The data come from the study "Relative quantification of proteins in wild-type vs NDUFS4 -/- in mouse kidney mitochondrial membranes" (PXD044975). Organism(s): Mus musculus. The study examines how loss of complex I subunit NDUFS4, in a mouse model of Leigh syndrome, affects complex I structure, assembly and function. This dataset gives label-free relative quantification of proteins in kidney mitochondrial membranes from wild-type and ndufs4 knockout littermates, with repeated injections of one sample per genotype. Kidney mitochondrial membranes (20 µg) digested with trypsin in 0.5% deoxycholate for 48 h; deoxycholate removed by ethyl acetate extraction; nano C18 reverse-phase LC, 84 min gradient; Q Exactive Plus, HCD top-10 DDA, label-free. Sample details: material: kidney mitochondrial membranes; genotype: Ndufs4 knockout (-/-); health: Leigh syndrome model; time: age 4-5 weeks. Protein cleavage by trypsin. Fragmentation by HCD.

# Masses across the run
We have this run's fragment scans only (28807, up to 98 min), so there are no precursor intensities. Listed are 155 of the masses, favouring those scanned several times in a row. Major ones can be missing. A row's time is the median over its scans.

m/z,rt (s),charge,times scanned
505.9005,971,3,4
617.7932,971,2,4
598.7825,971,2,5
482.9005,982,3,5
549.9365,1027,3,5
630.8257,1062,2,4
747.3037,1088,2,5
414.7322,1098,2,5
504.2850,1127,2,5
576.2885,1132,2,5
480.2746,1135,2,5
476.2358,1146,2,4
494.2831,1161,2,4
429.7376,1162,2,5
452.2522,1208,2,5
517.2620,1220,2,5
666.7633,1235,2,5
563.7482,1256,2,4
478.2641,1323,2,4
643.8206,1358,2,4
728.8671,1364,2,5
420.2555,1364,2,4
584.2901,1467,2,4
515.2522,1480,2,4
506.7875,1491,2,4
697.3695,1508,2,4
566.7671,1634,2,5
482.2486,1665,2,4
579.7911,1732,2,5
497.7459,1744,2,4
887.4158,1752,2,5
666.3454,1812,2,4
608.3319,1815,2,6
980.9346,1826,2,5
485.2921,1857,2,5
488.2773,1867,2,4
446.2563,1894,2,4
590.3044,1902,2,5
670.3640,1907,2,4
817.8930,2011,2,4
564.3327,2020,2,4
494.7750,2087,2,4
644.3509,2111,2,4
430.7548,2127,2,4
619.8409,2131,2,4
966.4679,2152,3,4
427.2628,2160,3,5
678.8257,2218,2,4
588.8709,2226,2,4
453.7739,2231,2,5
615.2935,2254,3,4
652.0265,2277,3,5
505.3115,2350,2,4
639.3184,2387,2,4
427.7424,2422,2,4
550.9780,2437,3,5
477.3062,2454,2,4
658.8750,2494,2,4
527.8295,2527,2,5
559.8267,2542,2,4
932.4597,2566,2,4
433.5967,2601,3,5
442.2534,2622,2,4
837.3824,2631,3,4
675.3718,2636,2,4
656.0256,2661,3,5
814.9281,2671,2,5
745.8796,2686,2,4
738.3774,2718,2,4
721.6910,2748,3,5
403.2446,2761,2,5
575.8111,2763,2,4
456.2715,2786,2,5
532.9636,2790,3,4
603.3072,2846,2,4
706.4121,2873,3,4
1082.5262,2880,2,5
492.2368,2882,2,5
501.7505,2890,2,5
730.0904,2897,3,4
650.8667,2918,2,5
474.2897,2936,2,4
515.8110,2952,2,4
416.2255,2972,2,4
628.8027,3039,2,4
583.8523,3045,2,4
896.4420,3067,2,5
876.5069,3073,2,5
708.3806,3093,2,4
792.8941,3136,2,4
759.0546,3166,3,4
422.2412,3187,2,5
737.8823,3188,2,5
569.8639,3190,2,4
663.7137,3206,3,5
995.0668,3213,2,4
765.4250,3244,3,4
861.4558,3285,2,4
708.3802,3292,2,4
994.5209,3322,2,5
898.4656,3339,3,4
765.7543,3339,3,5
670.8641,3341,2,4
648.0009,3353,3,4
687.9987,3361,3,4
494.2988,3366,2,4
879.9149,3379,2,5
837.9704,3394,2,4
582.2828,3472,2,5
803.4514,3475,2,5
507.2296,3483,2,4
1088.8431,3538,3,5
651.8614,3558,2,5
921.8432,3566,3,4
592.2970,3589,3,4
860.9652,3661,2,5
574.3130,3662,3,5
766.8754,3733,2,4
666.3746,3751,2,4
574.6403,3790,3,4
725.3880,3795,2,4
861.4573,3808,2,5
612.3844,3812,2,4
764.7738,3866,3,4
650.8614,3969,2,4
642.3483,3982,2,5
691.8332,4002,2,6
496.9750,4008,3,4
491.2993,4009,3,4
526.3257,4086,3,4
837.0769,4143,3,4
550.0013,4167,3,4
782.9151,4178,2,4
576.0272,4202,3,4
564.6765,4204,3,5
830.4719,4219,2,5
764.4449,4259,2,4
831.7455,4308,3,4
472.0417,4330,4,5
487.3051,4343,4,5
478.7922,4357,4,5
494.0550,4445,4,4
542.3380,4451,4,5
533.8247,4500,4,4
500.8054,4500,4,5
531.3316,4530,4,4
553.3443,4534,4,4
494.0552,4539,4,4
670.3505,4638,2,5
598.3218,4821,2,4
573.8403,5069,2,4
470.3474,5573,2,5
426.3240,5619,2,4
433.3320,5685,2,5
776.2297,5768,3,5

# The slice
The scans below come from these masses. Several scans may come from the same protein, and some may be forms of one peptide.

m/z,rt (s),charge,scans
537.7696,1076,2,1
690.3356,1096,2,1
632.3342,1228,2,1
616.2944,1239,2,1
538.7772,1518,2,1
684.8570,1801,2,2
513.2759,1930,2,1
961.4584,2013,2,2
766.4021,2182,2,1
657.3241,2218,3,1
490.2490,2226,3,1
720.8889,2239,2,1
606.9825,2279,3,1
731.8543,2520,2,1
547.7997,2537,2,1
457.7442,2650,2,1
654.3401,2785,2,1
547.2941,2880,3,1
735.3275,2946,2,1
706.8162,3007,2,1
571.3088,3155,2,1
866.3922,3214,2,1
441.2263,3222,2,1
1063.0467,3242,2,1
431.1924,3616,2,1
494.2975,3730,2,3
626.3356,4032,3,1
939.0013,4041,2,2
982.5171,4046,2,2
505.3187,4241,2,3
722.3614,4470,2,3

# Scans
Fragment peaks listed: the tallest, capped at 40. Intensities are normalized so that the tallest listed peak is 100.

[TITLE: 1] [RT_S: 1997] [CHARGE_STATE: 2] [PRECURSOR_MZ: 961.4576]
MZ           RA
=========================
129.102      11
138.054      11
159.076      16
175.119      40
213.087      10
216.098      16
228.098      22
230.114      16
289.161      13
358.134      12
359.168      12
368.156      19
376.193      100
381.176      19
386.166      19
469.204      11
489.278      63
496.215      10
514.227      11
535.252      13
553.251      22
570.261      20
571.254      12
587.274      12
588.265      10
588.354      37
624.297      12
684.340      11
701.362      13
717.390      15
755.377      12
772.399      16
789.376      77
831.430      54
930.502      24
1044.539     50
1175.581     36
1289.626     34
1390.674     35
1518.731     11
Proposed peptides:
#1 TGSGTQTNMNVNEVISNR, probability 0.99
From: Fumarate hydratase, mitochondrial (Fh, P97807)
Peak labels: 175.119 y1, 289.161 y2, 376.193 y3, 489.278 y4, 717.390 y6, 831.430 y7, 930.502 y8, 1044.539 y9, 1175.581 y10, 1289.626 y11, 1390.674 y12, 1518.731 y13, 159.076 b2, 359.168 y3-17, 228.098 b3-18, 386.166 b5-18, 514.227 b6-18, 216.098 internal-TN, 230.114 internal-TQ

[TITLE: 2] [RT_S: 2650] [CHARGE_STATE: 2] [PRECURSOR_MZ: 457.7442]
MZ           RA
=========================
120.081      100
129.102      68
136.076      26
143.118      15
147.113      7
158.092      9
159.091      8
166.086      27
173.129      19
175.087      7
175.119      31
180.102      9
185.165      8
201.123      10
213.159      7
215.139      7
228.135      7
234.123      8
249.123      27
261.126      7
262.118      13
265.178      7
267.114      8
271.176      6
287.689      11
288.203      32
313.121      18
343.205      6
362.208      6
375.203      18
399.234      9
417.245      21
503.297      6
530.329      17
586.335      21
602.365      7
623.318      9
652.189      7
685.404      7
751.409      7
Proposed peptides: no reliable match

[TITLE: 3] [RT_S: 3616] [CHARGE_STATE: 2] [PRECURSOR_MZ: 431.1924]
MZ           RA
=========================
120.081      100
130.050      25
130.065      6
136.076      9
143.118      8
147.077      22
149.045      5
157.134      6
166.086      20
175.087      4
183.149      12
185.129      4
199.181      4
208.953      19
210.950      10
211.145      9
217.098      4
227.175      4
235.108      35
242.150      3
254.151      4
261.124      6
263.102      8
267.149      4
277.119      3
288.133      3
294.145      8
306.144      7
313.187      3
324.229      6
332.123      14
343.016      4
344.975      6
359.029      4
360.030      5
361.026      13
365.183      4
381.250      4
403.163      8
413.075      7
Proposed peptides:
#1 DFSAFFQ, probability 0.80
From: Mitochondrial proton/calcium exchanger protein (Letm1, Q9Z2I0), if the peptide is right
Peak labels: 147.077 y1, 294.145 y2, 263.102 b2, 130.050 y1-17, 277.119 y2-17, 332.123 b3-18, 403.163 b4-18, 235.108 a2, 288.133 internal-FSA-18, 306.144 internal-FSA, 120.081 Imm-F

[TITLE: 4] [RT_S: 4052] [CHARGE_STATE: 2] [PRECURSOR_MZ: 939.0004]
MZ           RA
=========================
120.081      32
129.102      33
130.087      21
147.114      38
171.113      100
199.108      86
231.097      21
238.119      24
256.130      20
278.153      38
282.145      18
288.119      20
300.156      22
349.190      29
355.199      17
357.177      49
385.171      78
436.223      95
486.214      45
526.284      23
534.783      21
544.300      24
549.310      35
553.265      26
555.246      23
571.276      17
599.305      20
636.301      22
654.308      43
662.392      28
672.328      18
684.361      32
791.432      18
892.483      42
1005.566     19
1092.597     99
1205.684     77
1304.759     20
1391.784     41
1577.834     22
Proposed peptides:
#1 TPTGESVISITELISAMK, probability 0.99
From: Mitochondrial proton/calcium exchanger protein (Letm1, Q9Z2I0)
Peak labels: 147.114 y1, 278.153 y2, 349.190 y3, 436.223 y4, 549.310 y5, 662.392 y6, 791.432 y7, 892.483 y8, 1005.566 y9, 1092.597 y10, 1205.684 y11, 1304.759 y12, 1391.784 y13, 1577.834 y15, 199.108 b2, 300.156 b3, 357.177 b4, 672.328 b7, 129.102 y1-18, 130.087 y1-17, 282.145 b3-18, 555.246 b6-18, 654.308 b7-18, 171.113 a2, 231.097 internal-TE, 238.119 internal-PTG-18, 256.130 internal-PTG, 288.119 internal-TGE, 385.171 internal-PTGE, 571.276 internal-PTGESV

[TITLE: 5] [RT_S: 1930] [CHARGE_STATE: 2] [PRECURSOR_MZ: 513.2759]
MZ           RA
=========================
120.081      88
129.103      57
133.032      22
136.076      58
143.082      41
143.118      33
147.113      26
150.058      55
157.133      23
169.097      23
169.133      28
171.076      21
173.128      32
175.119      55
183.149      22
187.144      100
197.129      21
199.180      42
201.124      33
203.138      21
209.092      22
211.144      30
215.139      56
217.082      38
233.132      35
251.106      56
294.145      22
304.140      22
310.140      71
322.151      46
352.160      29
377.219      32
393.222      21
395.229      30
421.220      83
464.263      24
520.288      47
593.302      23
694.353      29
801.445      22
Proposed peptides:
#1 AALPSHVVTM, probability 0.50
From: Citrate synthase, mitochondrial (Cs, Q9CZU6), if the peptide is right
Peak labels: 150.058 y1, 251.106 y2, 143.082 b2

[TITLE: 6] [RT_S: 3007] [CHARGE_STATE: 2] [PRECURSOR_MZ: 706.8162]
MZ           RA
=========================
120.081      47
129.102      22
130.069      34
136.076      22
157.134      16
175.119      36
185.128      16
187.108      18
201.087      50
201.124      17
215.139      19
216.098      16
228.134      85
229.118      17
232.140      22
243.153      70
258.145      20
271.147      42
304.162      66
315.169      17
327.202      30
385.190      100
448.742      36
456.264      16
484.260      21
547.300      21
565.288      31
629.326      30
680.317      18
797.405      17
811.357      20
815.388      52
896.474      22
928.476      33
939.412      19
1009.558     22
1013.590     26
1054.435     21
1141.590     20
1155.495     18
Proposed peptides:
#1 SGLTDQMDFWGR, probability 0.99
From: UDP-glucuronosyltransferase 3A2 (Ugt3a2, Q8JZZ0) (or a close relative)
Peak labels: 175.119 y1, 232.140 y2, 565.288 y4, 680.317 y5, 811.357 y6, 939.412 y7, 1054.435 y8, 1155.495 y9, 258.145 b3, 120.081 Imm-F

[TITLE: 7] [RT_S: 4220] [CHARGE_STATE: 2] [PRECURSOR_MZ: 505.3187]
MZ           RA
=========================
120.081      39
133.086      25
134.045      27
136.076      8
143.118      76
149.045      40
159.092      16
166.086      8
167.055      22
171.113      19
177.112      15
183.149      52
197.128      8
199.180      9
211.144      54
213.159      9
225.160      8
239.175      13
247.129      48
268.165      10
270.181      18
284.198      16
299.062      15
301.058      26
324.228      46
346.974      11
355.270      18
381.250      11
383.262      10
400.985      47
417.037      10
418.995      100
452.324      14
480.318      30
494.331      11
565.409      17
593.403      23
Proposed peptides:
#1 GIPILVGLLD, probability 0.99
From: Catenin delta-1 (Ctnnd1, P30999)
Peak labels: 134.045 y1, 247.129 y2, 171.113 b2, 268.165 b3, 381.250 b4, 494.331 b5, 593.403 b6, 143.118 a2, 565.409 a6, 270.181 internal-LVG, 284.198 internal-GLL, 324.228 internal-IPI, 480.318 internal-PILVG

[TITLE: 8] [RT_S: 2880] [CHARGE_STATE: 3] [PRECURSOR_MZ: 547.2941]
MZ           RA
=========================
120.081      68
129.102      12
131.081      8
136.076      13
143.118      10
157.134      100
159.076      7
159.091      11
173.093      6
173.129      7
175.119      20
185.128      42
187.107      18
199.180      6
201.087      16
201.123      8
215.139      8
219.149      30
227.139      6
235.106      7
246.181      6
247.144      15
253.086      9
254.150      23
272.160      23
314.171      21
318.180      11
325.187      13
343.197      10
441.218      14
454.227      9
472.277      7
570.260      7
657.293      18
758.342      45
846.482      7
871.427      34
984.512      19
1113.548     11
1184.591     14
Proposed peptides:
#1 ALSAIAELLTSEHER, probability 0.99
From: Catenin delta-1 (Ctnnd1, P30999)
Peak labels: 175.119 y1, 441.218 y3, 570.260 y4, 657.293 y5, 758.342 y6, 871.427 y7, 984.512 y8, 1113.548 y9, 1184.591 y10, 185.128 b2, 272.160 b3, 343.197 b4, 254.150 b3-18, 325.187 b4-18, 157.134 a2, 131.081 internal-SA-28, 159.076 internal-SA, 173.093 internal-AE-28, 173.129 internal-LS-28, 201.087 internal-AE, 201.123 internal-LS, 215.139 internal-LT, 314.171 internal-IAE

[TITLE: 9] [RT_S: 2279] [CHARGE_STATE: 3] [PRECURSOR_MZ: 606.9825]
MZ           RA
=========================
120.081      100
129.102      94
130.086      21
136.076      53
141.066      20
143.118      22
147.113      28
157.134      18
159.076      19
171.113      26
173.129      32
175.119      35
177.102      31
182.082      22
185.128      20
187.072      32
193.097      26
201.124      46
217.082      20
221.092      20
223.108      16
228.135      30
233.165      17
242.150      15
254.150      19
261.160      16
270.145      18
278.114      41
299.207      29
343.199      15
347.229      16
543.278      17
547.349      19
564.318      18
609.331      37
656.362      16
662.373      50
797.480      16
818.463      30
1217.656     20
Proposed peptides:
#1 ADDKLISEEGVDSLTVK, probability 0.99
From: Mitochondrial proton/calcium exchanger protein (Letm1, Q9Z2I0)
Peak labels: 147.113 y1, 347.229 y3, 547.349 y5, 662.373 y6, 818.463 y8, 187.072 b2, 543.278 b5, 656.362 b6, 129.102 y1-18, 130.086 y1-17, 159.076 a2

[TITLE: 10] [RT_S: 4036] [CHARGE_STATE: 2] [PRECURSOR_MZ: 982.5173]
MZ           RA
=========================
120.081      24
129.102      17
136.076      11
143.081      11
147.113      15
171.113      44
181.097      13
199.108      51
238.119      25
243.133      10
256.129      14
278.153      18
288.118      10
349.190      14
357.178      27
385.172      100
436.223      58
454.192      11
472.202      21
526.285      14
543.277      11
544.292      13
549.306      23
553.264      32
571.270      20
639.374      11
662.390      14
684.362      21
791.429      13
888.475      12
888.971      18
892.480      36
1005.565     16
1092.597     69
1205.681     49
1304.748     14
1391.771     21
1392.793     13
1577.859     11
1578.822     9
Relative to scan 4, the neutral mass is about 87.03 Da heavier. The peaks in common include scan 4's y6, y7, y8, y9, y10, y11, y12 and y13.
Proposed peptides:
#1 STPTGESVISITELISAMK, probability 0.99
From: Mitochondrial proton/calcium exchanger protein (Letm1, Q9Z2I0)
Peak labels: 147.113 y1, 278.153 y2, 349.190 y3, 436.223 y4, 549.306 y5, 662.390 y6, 791.429 y7, 892.480 y8, 1005.565 y9, 1092.597 y10, 1205.681 y11, 1304.748 y12, 1391.771 y13, 888.475 y17^2, 129.102 y1-18, 171.113 internal-TP-28, 181.097 internal-TP-18, 199.108 internal-TP, 238.119 internal-PTG-18, 243.133 internal-EL, 256.129 internal-PTG, 288.118 internal-TGE, 357.178 internal-TPTG, 385.172 internal-PTGE, 472.202 internal-PTGES, 571.270 internal-PTGESV, 888.971 y17^2 M+1

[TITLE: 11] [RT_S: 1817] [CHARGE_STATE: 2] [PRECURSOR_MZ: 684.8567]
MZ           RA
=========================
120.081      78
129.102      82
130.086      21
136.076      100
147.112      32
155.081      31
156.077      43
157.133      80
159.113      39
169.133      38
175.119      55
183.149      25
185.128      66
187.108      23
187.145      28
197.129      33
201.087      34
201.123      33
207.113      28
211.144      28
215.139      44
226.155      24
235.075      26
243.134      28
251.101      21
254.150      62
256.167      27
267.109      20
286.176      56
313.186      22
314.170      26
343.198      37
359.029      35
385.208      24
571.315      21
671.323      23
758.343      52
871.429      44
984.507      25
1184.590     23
Compared with scan 8, this peptide measures about 271.16 Da lighter. The peaks in common include that scan's b2, y1, y6, y7, y8 and y10.
Proposed peptides:
#1 AIAELLTSEHER, probability 0.99
From: Catenin delta-1 (Ctnnd1, P30999)
Peak labels: 175.119 y1, 758.343 y6, 871.429 y7, 984.507 y8, 1184.590 y10, 185.128 b2, 256.167 b3, 385.208 b4, 157.133 a2, 314.170 internal-IAE

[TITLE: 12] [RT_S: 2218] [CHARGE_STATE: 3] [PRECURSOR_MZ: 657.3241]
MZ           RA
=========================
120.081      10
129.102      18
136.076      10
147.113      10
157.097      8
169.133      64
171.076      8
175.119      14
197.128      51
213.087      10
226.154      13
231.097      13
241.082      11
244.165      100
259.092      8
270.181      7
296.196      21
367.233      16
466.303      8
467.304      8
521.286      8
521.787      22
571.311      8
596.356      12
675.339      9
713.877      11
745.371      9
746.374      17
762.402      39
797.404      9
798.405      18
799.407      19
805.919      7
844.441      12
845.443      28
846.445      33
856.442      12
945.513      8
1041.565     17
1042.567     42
Proposed peptides:
#1 EETSPDGIMTEALPPARR, probability 0.90
From: NADH dehydrogenase [ubiquinone] 1 beta subcomplex subunit 9 (Ndufb9, Q9CQJ8)
Peak labels: 175.119 y1, 596.356 y5, 571.311 y10^2, 713.877 y13^2, 762.402 y14^2, 805.919 y15^2, 856.442 y16^2, 259.092 b2, 797.404 y15-17^2, 241.082 b2-18, 231.097 a2

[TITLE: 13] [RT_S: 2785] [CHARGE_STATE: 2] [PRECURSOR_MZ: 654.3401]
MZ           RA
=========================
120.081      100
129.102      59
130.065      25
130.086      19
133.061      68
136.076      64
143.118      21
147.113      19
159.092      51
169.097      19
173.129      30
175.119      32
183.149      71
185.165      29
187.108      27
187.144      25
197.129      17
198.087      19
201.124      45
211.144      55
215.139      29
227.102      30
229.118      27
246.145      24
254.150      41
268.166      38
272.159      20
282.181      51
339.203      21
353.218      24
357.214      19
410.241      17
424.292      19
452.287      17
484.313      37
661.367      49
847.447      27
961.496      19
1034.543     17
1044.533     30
Proposed peptides:
#1 LRDYIWNTLN, probability 0.99
From: Citrate synthase, mitochondrial (Cs, Q9CZU6)
Peak labels: 133.061 y1, 246.145 y2, 661.367 b5, 847.447 b6, 961.496 b7, 229.118 y2-17, 1044.533 b8-18, 136.076 Imm-Y, 159.092 Imm-W

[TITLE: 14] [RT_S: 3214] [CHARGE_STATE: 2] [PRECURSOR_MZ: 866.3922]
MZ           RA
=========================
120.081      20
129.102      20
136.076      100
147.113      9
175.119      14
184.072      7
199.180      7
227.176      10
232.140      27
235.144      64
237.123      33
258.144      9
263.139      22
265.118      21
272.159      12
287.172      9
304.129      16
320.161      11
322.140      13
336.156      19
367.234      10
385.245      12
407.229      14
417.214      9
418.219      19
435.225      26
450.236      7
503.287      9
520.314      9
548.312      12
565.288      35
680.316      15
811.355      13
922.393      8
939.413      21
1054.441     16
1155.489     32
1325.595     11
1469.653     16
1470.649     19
Against scan 6, the neutral mass is about 319.15 Da heavier. Recurring here: that scan's y1, y2, y4, y5, y6, y7, y8 and y9.
Proposed peptides:
#1 VYGSGLTDQMDFWGR, probability 0.99
From: UDP-glucuronosyltransferase 3A2 (Ugt3a2, Q8JZZ0) (or a close relative)
Peak labels: 175.119 y1, 232.140 y2, 418.219 y3, 565.288 y4, 680.316 y5, 811.355 y6, 939.413 y7, 1054.441 y8, 1155.489 y9, 1325.595 y11, 1469.653 y13, 263.139 b2, 320.161 b3, 922.393 y7-17, 235.144 a2, 258.144 internal-SGL, 272.159 internal-GLT, 120.081 Imm-F, 136.076 Imm-Y, 1470.649 y13 M+1

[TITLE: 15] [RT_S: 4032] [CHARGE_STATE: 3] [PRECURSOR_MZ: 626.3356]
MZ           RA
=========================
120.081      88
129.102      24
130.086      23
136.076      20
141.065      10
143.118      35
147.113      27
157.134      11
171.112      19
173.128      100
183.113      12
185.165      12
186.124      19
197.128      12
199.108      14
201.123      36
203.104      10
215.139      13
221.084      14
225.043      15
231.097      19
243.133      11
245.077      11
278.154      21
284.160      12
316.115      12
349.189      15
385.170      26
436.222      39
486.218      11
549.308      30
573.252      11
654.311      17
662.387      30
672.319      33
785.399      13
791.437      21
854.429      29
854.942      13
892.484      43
Same neutral mass as scan 4, in a different charge state and at about the same time. The peaks in common include scan 4's y1, y2, y3, y4, y5, y6, y7 and y8.
Proposed peptides:
#1 TPTGESVISITELISAMK, probability 0.99
From: Mitochondrial proton/calcium exchanger protein (Letm1, Q9Z2I0)
Peak labels: 147.113 y1, 278.154 y2, 349.189 y3, 436.222 y4, 549.308 y5, 662.387 y6, 791.437 y7, 892.484 y8, 199.108 b2, 486.218 b5, 573.252 b6, 672.319 b7, 785.399 b8, 129.102 y1-18, 130.086 y1-17, 654.311 b7-18, 854.429 b9-18, 171.112 a2, 173.128 internal-IS-28, 183.113 internal-IS-18, 197.128 internal-IT-18, 201.123 internal-IS, 203.104 internal-TE-28, 215.139 internal-IT, 231.097 internal-TE, 243.133 internal-EL, 385.170 internal-PTGE

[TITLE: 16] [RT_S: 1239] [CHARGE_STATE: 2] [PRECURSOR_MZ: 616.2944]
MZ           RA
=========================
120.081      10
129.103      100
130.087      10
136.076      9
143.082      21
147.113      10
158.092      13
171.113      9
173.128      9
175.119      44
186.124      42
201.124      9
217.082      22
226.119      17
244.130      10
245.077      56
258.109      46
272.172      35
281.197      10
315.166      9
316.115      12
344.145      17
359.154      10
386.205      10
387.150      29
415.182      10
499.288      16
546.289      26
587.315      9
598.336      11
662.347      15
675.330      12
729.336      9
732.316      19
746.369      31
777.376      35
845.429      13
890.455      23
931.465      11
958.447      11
Proposed peptides:
#1 AADEVAEGKLND, probability 0.99
From: Fumarate hydratase, mitochondrial (Fh, P97807)
Peak labels: 546.289 y5, 675.330 y6, 746.369 y7, 845.429 y8, 143.082 b2, 258.109 b3, 387.150 b4, 344.145 y3-17, 729.336 y7-17, 359.154 a4, 315.166 internal-EGK, 316.115 internal-ADE, 386.205 internal-AEGK, 415.182 internal-ADEV

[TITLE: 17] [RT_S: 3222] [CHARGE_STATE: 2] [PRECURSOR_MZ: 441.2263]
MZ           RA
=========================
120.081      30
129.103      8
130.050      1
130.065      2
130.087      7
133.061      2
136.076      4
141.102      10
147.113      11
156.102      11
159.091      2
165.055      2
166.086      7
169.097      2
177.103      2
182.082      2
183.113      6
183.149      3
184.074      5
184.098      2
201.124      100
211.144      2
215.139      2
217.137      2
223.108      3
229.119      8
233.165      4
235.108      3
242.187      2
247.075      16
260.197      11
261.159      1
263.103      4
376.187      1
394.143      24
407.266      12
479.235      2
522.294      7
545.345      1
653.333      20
Proposed peptides:
#1 DIMDFLK, probability 0.99
From: UDP-glucuronosyltransferase 3A2 (Ugt3a2, Q8JZZ0)
Peak labels: 147.113 y1, 260.197 y2, 407.266 y3, 522.294 y4, 653.333 y5, 229.119 b2, 129.103 y1-18, 130.087 y1-17, 242.187 y2-18, 201.124 a2, 233.165 internal-FL-28, 235.108 internal-DF-28, 247.075 internal-MD, 261.159 internal-FL, 263.103 internal-DF, 376.187 internal-DFL, 394.143 internal-MDF, 120.081 Imm-F

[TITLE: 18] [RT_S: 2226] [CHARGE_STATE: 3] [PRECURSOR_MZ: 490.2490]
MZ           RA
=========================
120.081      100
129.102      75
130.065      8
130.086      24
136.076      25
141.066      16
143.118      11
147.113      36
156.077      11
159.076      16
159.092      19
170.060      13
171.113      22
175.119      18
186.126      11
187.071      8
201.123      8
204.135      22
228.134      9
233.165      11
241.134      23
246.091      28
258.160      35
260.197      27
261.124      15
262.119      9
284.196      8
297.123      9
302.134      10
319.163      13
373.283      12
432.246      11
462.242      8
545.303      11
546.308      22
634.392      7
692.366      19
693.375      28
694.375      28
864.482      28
Proposed peptides:
#1 GEKFEDENFILK, probability 0.99
From: Peptidyl-prolyl cis-trans isomerase A (Ppia, P17742)
Peak labels: 147.113 y1, 260.197 y2, 373.283 y3, 634.392 y5, 187.071 b2, 129.102 y1-18, 130.086 y1-17, 159.076 a2, 120.081 Imm-F

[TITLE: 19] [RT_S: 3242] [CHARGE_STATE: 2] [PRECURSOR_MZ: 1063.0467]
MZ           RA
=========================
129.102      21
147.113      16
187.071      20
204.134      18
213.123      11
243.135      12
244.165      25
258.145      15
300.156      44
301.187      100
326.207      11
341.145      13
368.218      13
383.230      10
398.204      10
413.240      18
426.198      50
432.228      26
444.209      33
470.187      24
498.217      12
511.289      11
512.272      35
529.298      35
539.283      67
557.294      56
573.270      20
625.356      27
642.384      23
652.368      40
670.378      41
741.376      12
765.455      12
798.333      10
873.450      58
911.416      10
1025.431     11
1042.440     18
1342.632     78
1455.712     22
Proposed peptides:
#1 SGLGELILPENEPGSSIMPGK, probability 0.99
From: Fumarate hydratase, mitochondrial (Fh, P97807)
Peak labels: 147.113 y1, 204.134 y2, 301.187 y3, 432.228 y4, 873.450 y9, 1342.632 y13, 1455.712 y14, 258.145 b3, 444.209 b5, 557.294 b6, 670.378 b7, 129.102 y1-18, 426.198 b5-18, 539.283 b6-18, 652.368 b7-18, 765.455 b8-18, 529.298 a6, 642.384 a7, 187.071 internal-GE, 243.135 internal-EL, 300.156 internal-LGE, 341.145 internal-PEN, 413.240 internal-LGEL, 470.187 internal-PENE, 573.270 internal-PGSSIM

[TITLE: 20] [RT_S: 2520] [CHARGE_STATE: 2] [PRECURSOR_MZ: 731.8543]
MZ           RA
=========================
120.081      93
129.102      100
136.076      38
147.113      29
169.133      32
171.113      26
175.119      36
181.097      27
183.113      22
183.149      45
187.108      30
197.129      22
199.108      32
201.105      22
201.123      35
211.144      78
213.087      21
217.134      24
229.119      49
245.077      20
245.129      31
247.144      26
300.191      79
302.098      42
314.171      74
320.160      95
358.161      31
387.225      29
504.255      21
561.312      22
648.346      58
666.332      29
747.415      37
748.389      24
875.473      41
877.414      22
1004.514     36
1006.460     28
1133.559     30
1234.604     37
Proposed peptides:
#1 MPTEEQVSWLSR, probability 0.99
From: Citrate synthase, mitochondrial (Cs, Q9CZU6)
Peak labels: 175.119 y1, 561.312 y4, 648.346 y5, 747.415 y6, 875.473 y7, 1004.514 y8, 1133.559 y9, 1234.604 y10, 666.332 y11^2, 201.105 a2

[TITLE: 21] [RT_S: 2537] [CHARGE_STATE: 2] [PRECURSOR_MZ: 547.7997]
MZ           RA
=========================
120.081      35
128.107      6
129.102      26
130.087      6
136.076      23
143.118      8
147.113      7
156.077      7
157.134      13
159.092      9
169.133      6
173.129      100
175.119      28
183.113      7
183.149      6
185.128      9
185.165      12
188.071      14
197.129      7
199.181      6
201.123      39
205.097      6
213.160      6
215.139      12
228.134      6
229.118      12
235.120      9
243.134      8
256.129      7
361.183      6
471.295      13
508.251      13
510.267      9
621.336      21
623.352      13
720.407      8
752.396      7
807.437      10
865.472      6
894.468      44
Proposed peptides:
#1 SISSVIFGER, probability 0.90
From: Cholesterol side-chain cleavage enzyme, mitochondrial (Cyp11a1, Q9QZ82)
Peak labels: 175.119 y1, 361.183 y3, 508.251 y4, 621.336 y5, 720.407 y6, 807.437 y7, 894.468 y8, 201.123 b2, 183.113 b2-18, 173.129 a2, 185.165 internal-VI-28, 205.097 internal-FG, 213.160 internal-VI, 120.081 Imm-F

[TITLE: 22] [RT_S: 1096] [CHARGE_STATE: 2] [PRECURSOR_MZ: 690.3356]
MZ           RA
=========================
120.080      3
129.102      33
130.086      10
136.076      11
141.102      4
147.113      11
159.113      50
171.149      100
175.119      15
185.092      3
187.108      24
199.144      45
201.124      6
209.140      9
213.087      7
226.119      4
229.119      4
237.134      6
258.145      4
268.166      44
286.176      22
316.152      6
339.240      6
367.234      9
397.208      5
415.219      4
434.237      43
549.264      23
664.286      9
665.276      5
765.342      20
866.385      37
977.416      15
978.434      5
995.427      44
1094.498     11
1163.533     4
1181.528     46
Proposed peptides:
#1 VVSVETTDDGTTR, probability 0.99
From: Catenin delta-1 (Ctnnd1, P30999)
Peak labels: 175.119 y1, 434.237 y4, 549.264 y5, 664.286 y6, 765.342 y7, 866.385 y8, 995.427 y9, 1094.498 y10, 1181.528 y11, 199.144 b2, 286.176 b3, 977.416 y9-18, 268.166 b3-18, 367.234 b4-18, 171.149 a2, 159.113 internal-VS-28, 187.108 internal-VS, 201.124 internal-VE-28, 229.119 internal-VE, 316.152 internal-SVE, 415.219 internal-VSVE

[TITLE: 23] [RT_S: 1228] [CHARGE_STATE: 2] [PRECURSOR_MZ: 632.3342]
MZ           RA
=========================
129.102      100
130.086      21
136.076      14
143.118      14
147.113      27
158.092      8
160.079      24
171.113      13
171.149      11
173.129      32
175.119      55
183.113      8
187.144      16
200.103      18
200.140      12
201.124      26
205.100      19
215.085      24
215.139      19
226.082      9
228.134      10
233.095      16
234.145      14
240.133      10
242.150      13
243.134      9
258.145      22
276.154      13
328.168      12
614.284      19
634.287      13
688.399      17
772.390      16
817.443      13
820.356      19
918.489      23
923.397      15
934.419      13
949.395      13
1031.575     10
Proposed peptides:
#1 MTLTEGNKLEK, probability 0.99
From: Enoyl-CoA hydratase, mitochondrial (Echs1, Q8BH95)
Peak labels: 147.113 y1, 276.154 y2, 688.399 y6, 817.443 y7, 918.489 y8, 1031.575 y9, 233.095 b2, 129.102 y1-18, 130.086 y1-17, 258.145 y2-18, 215.085 b2-18, 328.168 b3-18, 205.100 a2

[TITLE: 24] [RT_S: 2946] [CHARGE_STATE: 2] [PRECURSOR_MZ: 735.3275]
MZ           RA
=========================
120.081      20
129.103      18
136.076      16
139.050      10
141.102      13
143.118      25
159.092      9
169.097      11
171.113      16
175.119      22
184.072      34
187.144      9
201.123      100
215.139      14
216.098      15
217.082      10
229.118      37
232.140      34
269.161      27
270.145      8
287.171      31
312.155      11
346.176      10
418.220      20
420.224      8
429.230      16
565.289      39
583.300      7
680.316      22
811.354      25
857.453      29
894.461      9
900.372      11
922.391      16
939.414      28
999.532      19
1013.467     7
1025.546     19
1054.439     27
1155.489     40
Relative to scan 6, the neutral mass is about 57.02 Da heavier. The peaks in common include that scan's y1, y2, y4, y5, y6, y7, y8 and y9.
Proposed peptides:
#1 GSGLTDQMDFWGR, probability 0.99
From: UDP-glucuronosyltransferase 3A2 (Ugt3a2, Q8JZZ0) (or a close relative)
Peak labels: 175.119 y1, 232.140 y2, 418.220 y3, 565.289 y4, 680.316 y5, 811.354 y6, 939.414 y7, 1054.439 y8, 1155.489 y9, 922.391 y7-17, 184.072 b3-18, 120.081 Imm-F, 159.092 Imm-W

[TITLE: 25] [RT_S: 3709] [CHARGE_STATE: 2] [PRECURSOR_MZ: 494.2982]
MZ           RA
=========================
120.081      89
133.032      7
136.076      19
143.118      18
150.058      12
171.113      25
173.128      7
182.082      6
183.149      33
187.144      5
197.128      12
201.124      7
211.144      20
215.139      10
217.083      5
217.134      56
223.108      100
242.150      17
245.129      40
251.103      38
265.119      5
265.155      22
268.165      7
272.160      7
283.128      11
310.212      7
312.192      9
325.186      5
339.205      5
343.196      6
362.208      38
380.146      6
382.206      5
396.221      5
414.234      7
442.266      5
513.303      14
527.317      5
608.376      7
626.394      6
Proposed peptides:
#1 VAALTGLPFV, probability 0.98
From: Fumarate hydratase, mitochondrial (Fh, P97807)
Peak labels: 265.155 y2, 362.208 y3, 171.113 b2, 242.150 b3, 513.303 b6, 608.376 b7-18, 143.118 a2, 268.165 internal-GLP, 272.160 internal-LTG, 343.196 internal-ALTG, 120.081 Imm-F

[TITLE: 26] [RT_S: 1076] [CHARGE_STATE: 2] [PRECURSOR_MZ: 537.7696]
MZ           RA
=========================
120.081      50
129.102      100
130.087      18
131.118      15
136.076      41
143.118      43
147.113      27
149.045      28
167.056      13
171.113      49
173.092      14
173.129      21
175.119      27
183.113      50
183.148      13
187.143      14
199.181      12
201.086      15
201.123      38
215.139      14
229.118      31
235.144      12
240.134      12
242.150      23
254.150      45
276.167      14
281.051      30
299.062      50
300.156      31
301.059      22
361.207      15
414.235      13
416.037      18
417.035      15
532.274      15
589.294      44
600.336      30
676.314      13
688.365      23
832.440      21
Proposed peptides:
#1 VAEVEGEKVD, probability 0.55
From: Mitochondrial proton/calcium exchanger protein (Letm1, Q9Z2I0), if the peptide is right
Peak labels: 361.207 y3, 676.314 y6, 171.113 b2, 300.156 b3, 143.118 a2

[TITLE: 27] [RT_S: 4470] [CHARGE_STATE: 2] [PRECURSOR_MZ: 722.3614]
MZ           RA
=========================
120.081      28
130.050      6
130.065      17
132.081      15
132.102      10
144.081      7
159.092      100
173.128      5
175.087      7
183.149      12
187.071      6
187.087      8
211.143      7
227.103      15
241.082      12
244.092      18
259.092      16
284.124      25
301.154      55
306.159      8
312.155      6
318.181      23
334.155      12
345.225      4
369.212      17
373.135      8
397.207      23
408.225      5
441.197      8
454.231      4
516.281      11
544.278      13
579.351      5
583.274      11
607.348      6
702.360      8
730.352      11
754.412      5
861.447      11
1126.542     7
Proposed peptides:
#1 GGEEPLPEGLFWL, probability 0.85
From: Citrate synthase, mitochondrial (Cs, Q9CZU6)
Peak labels: 132.102 y1, 318.181 y2, 861.447 y7, 244.092 b3, 373.135 b4, 583.274 b6, 1126.542 b11, 284.124 internal-PEG, 397.207 internal-LPEG, 544.278 internal-PEGLF, 607.348 internal-PLPEGL, 730.352 internal-PEGLFW, 120.081 Imm-F, 159.092 Imm-W

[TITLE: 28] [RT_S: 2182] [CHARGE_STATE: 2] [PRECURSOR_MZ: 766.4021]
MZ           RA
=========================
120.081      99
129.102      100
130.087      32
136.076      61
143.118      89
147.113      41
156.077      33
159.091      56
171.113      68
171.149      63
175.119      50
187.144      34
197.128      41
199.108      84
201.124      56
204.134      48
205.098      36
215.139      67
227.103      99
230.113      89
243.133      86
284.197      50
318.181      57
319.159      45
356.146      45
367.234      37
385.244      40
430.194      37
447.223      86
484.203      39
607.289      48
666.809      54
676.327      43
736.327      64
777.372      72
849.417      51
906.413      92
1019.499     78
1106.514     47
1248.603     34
Proposed peptides:
#1 GLITQLETTQQDGK, probability 0.99
From: Mitochondrial proton/calcium exchanger protein (Letm1, Q9Z2I0)
Peak labels: 147.113 y1, 204.134 y2, 319.159 y3, 447.223 y4, 676.327 y6, 777.372 y7, 906.413 y8, 1019.499 y9, 1248.603 y11, 171.113 b2, 284.197 b3, 385.244 b4, 129.102 y1-18, 130.087 y1-17, 430.194 y4-17, 367.234 b4-18, 143.118 a2

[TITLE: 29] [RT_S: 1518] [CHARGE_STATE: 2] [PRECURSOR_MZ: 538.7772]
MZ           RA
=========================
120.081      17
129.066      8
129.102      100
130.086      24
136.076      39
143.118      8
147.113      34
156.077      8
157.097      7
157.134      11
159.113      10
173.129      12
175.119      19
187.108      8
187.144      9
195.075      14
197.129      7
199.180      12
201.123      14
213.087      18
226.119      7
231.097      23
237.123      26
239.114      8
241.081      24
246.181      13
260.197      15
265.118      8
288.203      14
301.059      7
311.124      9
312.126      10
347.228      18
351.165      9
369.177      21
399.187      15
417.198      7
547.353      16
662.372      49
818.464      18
Compared with scan 9, this peptide measures about 742.39 Da lighter. The peaks in common include scan 9's y1, y3, y6 and y8.
Proposed peptides:
#1 EEGVDSLTVK, probability 0.99
From: Mitochondrial proton/calcium exchanger protein (Letm1, Q9Z2I0)
Peak labels: 147.113 y1, 246.181 y2, 347.228 y3, 662.372 y6, 818.464 y8, 129.102 y1-18, 130.086 y1-17, 241.081 b2-18, 231.097 a2, 417.198 internal-DSLT

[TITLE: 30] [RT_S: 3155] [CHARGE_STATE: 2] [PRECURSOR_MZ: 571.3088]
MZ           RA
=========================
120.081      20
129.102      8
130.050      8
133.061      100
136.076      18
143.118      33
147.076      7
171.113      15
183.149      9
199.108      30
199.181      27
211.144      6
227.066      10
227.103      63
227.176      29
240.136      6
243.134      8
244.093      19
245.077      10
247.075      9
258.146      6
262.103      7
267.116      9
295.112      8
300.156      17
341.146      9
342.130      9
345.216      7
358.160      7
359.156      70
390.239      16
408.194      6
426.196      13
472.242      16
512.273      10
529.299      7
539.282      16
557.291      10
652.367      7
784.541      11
Compared with scan 19, this peptide measures about 983.48 Da lighter. The peaks in common include that scan's b3 and b6. Shifted by that mass: that scan's y13 to 359.156 (y3 here), y14 to 472.242 (y4 here).
Proposed peptides:
#1 SGLGELILPEN, probability 0.99
From: Fumarate hydratase, mitochondrial (Fh, P97807)
Peak labels: 133.061 y1, 262.103 y2, 359.156 y3, 472.242 y4, 258.146 b3, 557.291 b6, 244.093 y2-18, 245.077 y2-17, 341.146 y3-18, 342.130 y3-17, 240.136 b3-18, 426.196 b5-18, 539.282 b6-18, 652.367 b7-18, 529.299 a6, 143.118 internal-GL-28, 171.113 internal-GL, 183.149 internal-LP-28, 199.108 internal-PE-28, 199.181 internal-LI-28, 211.144 internal-LP, 227.103 internal-PE, 227.176 internal-LI, 243.134 internal-EL, 300.156 internal-LGE

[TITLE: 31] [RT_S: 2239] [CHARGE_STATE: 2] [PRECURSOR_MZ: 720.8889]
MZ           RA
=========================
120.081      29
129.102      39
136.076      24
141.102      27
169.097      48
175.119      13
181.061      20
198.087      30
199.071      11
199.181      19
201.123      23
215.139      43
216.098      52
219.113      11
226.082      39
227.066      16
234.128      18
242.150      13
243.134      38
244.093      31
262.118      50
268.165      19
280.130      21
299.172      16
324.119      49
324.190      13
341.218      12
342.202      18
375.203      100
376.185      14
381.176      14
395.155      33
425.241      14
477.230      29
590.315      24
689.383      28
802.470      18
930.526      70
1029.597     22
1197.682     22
Proposed peptides:
#1 QDPAVGAIVLTGGDK, probability 0.99
From: Enoyl-CoA hydratase, mitochondrial (Echs1, Q8BH95)
Peak labels: 376.185 y4, 477.230 y5, 590.315 y6, 689.383 y7, 802.470 y8, 930.526 y10, 1029.597 y11, 1197.682 y13, 244.093 b2, 129.102 y1-18, 226.082 b2-18, 227.066 b2-17, 324.119 b3-17, 395.155 b4-17, 216.098 a2, 242.150 internal-GAI, 268.165 internal-PAV, 299.172 internal-AVGA, 341.218 internal-VGAI

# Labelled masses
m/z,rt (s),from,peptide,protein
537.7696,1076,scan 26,VAEVEGEKVD (uncertain),"Letm1, if the peptide is right"
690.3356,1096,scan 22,VVSVETTDDGTTR,Ctnnd1
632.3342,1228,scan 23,MTLTEGNKLEK,Echs1
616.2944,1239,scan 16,AADEVAEGKLND,Fh
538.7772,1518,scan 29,EEGVDSLTVK,Letm1
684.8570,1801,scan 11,AIAELLTSEHER,Ctnnd1
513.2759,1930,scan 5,AALPSHVVTM (uncertain),"Cs, if the peptide is right"
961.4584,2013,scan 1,TGSGTQTNMNVNEVISNR,Fh
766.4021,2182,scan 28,GLITQLETTQQDGK,Letm1
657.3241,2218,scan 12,EETSPDGIMTEALPPARR,Ndufb9
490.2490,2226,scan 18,GEKFEDENFILK,Ppia
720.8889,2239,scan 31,QDPAVGAIVLTGGDK,Echs1
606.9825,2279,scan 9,ADDKLISEEGVDSLTVK,Letm1
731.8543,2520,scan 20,MPTEEQVSWLSR,Cs
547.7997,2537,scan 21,SISSVIFGER,Cyp11a1
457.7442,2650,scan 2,unknown,-
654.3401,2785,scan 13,LRDYIWNTLN,Cs
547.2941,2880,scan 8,ALSAIAELLTSEHER,Ctnnd1
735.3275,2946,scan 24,GSGLTDQMDFWGR,Ugt3a2 (or a close relative)
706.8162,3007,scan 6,SGLTDQMDFWGR,Ugt3a2 (or a close relative)
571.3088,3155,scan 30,SGLGELILPEN,Fh
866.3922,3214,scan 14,VYGSGLTDQMDFWGR,Ugt3a2 (or a close relative)
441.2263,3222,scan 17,DIMDFLK,Ugt3a2
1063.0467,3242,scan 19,SGLGELILPENEPGSSIMPGK,Fh
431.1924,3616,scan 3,DFSAFFQ (uncertain),"Letm1, if the peptide is right"
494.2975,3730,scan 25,VAALTGLPFV,Fh
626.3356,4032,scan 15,TPTGESVISITELISAMK,Letm1
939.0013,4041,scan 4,TPTGESVISITELISAMK,Letm1
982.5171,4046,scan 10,STPTGESVISITELISAMK,Letm1
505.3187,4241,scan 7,GIPILVGLLD,Ctnnd1
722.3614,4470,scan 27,GGEEPLPEGLFWL,Cs

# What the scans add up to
- Scans 1, 16, 19, 25 and 30: 5 peptides of Fumarate hydratase, mitochondrial (Fh, P97807). These scans cover residues 120-131, 140-157, 294-303 and 348-368 of its 507 residues.
- Scans 4, 9, 10, 15, 28 and 29: 5 peptides of Mitochondrial proton/calcium exchanger protein (Letm1, Q9Z2I0). These scans cover residues 356-372, 620-633 and 639-657 of its 738 residues. Scans 3 and 26 may belong here too.
- Scans 6, 14, 17 and 24: 4 peptides of UDP-glucuronosyltransferase 3A2 (Ugt3a2, Q8JZZ0). These scans cover residues 128-134 and 186-200 of its 523 residues. 3 of the peptides could also come from a close relative.
- Scans 7, 8, 11 and 22: 4 peptides of Catenin delta-1 (Ctnnd1, P30999). These scans cover residues 123-135, 409-418 and 711-725 of its 938 residues.
- Scans 13, 20 and 27: 3 peptides of Citrate synthase, mitochondrial (Cs, Q9CZU6). These scans cover residues 110-122, 128-139 and 328-337 of its 464 residues. Scan 5 may belong here too.
- Scans 23 and 31: 2 peptides of Enoyl-CoA hydratase, mitochondrial (Echs1, Q8BH95). These scans cover residues 78-92 and 250-260 of its 290 residues.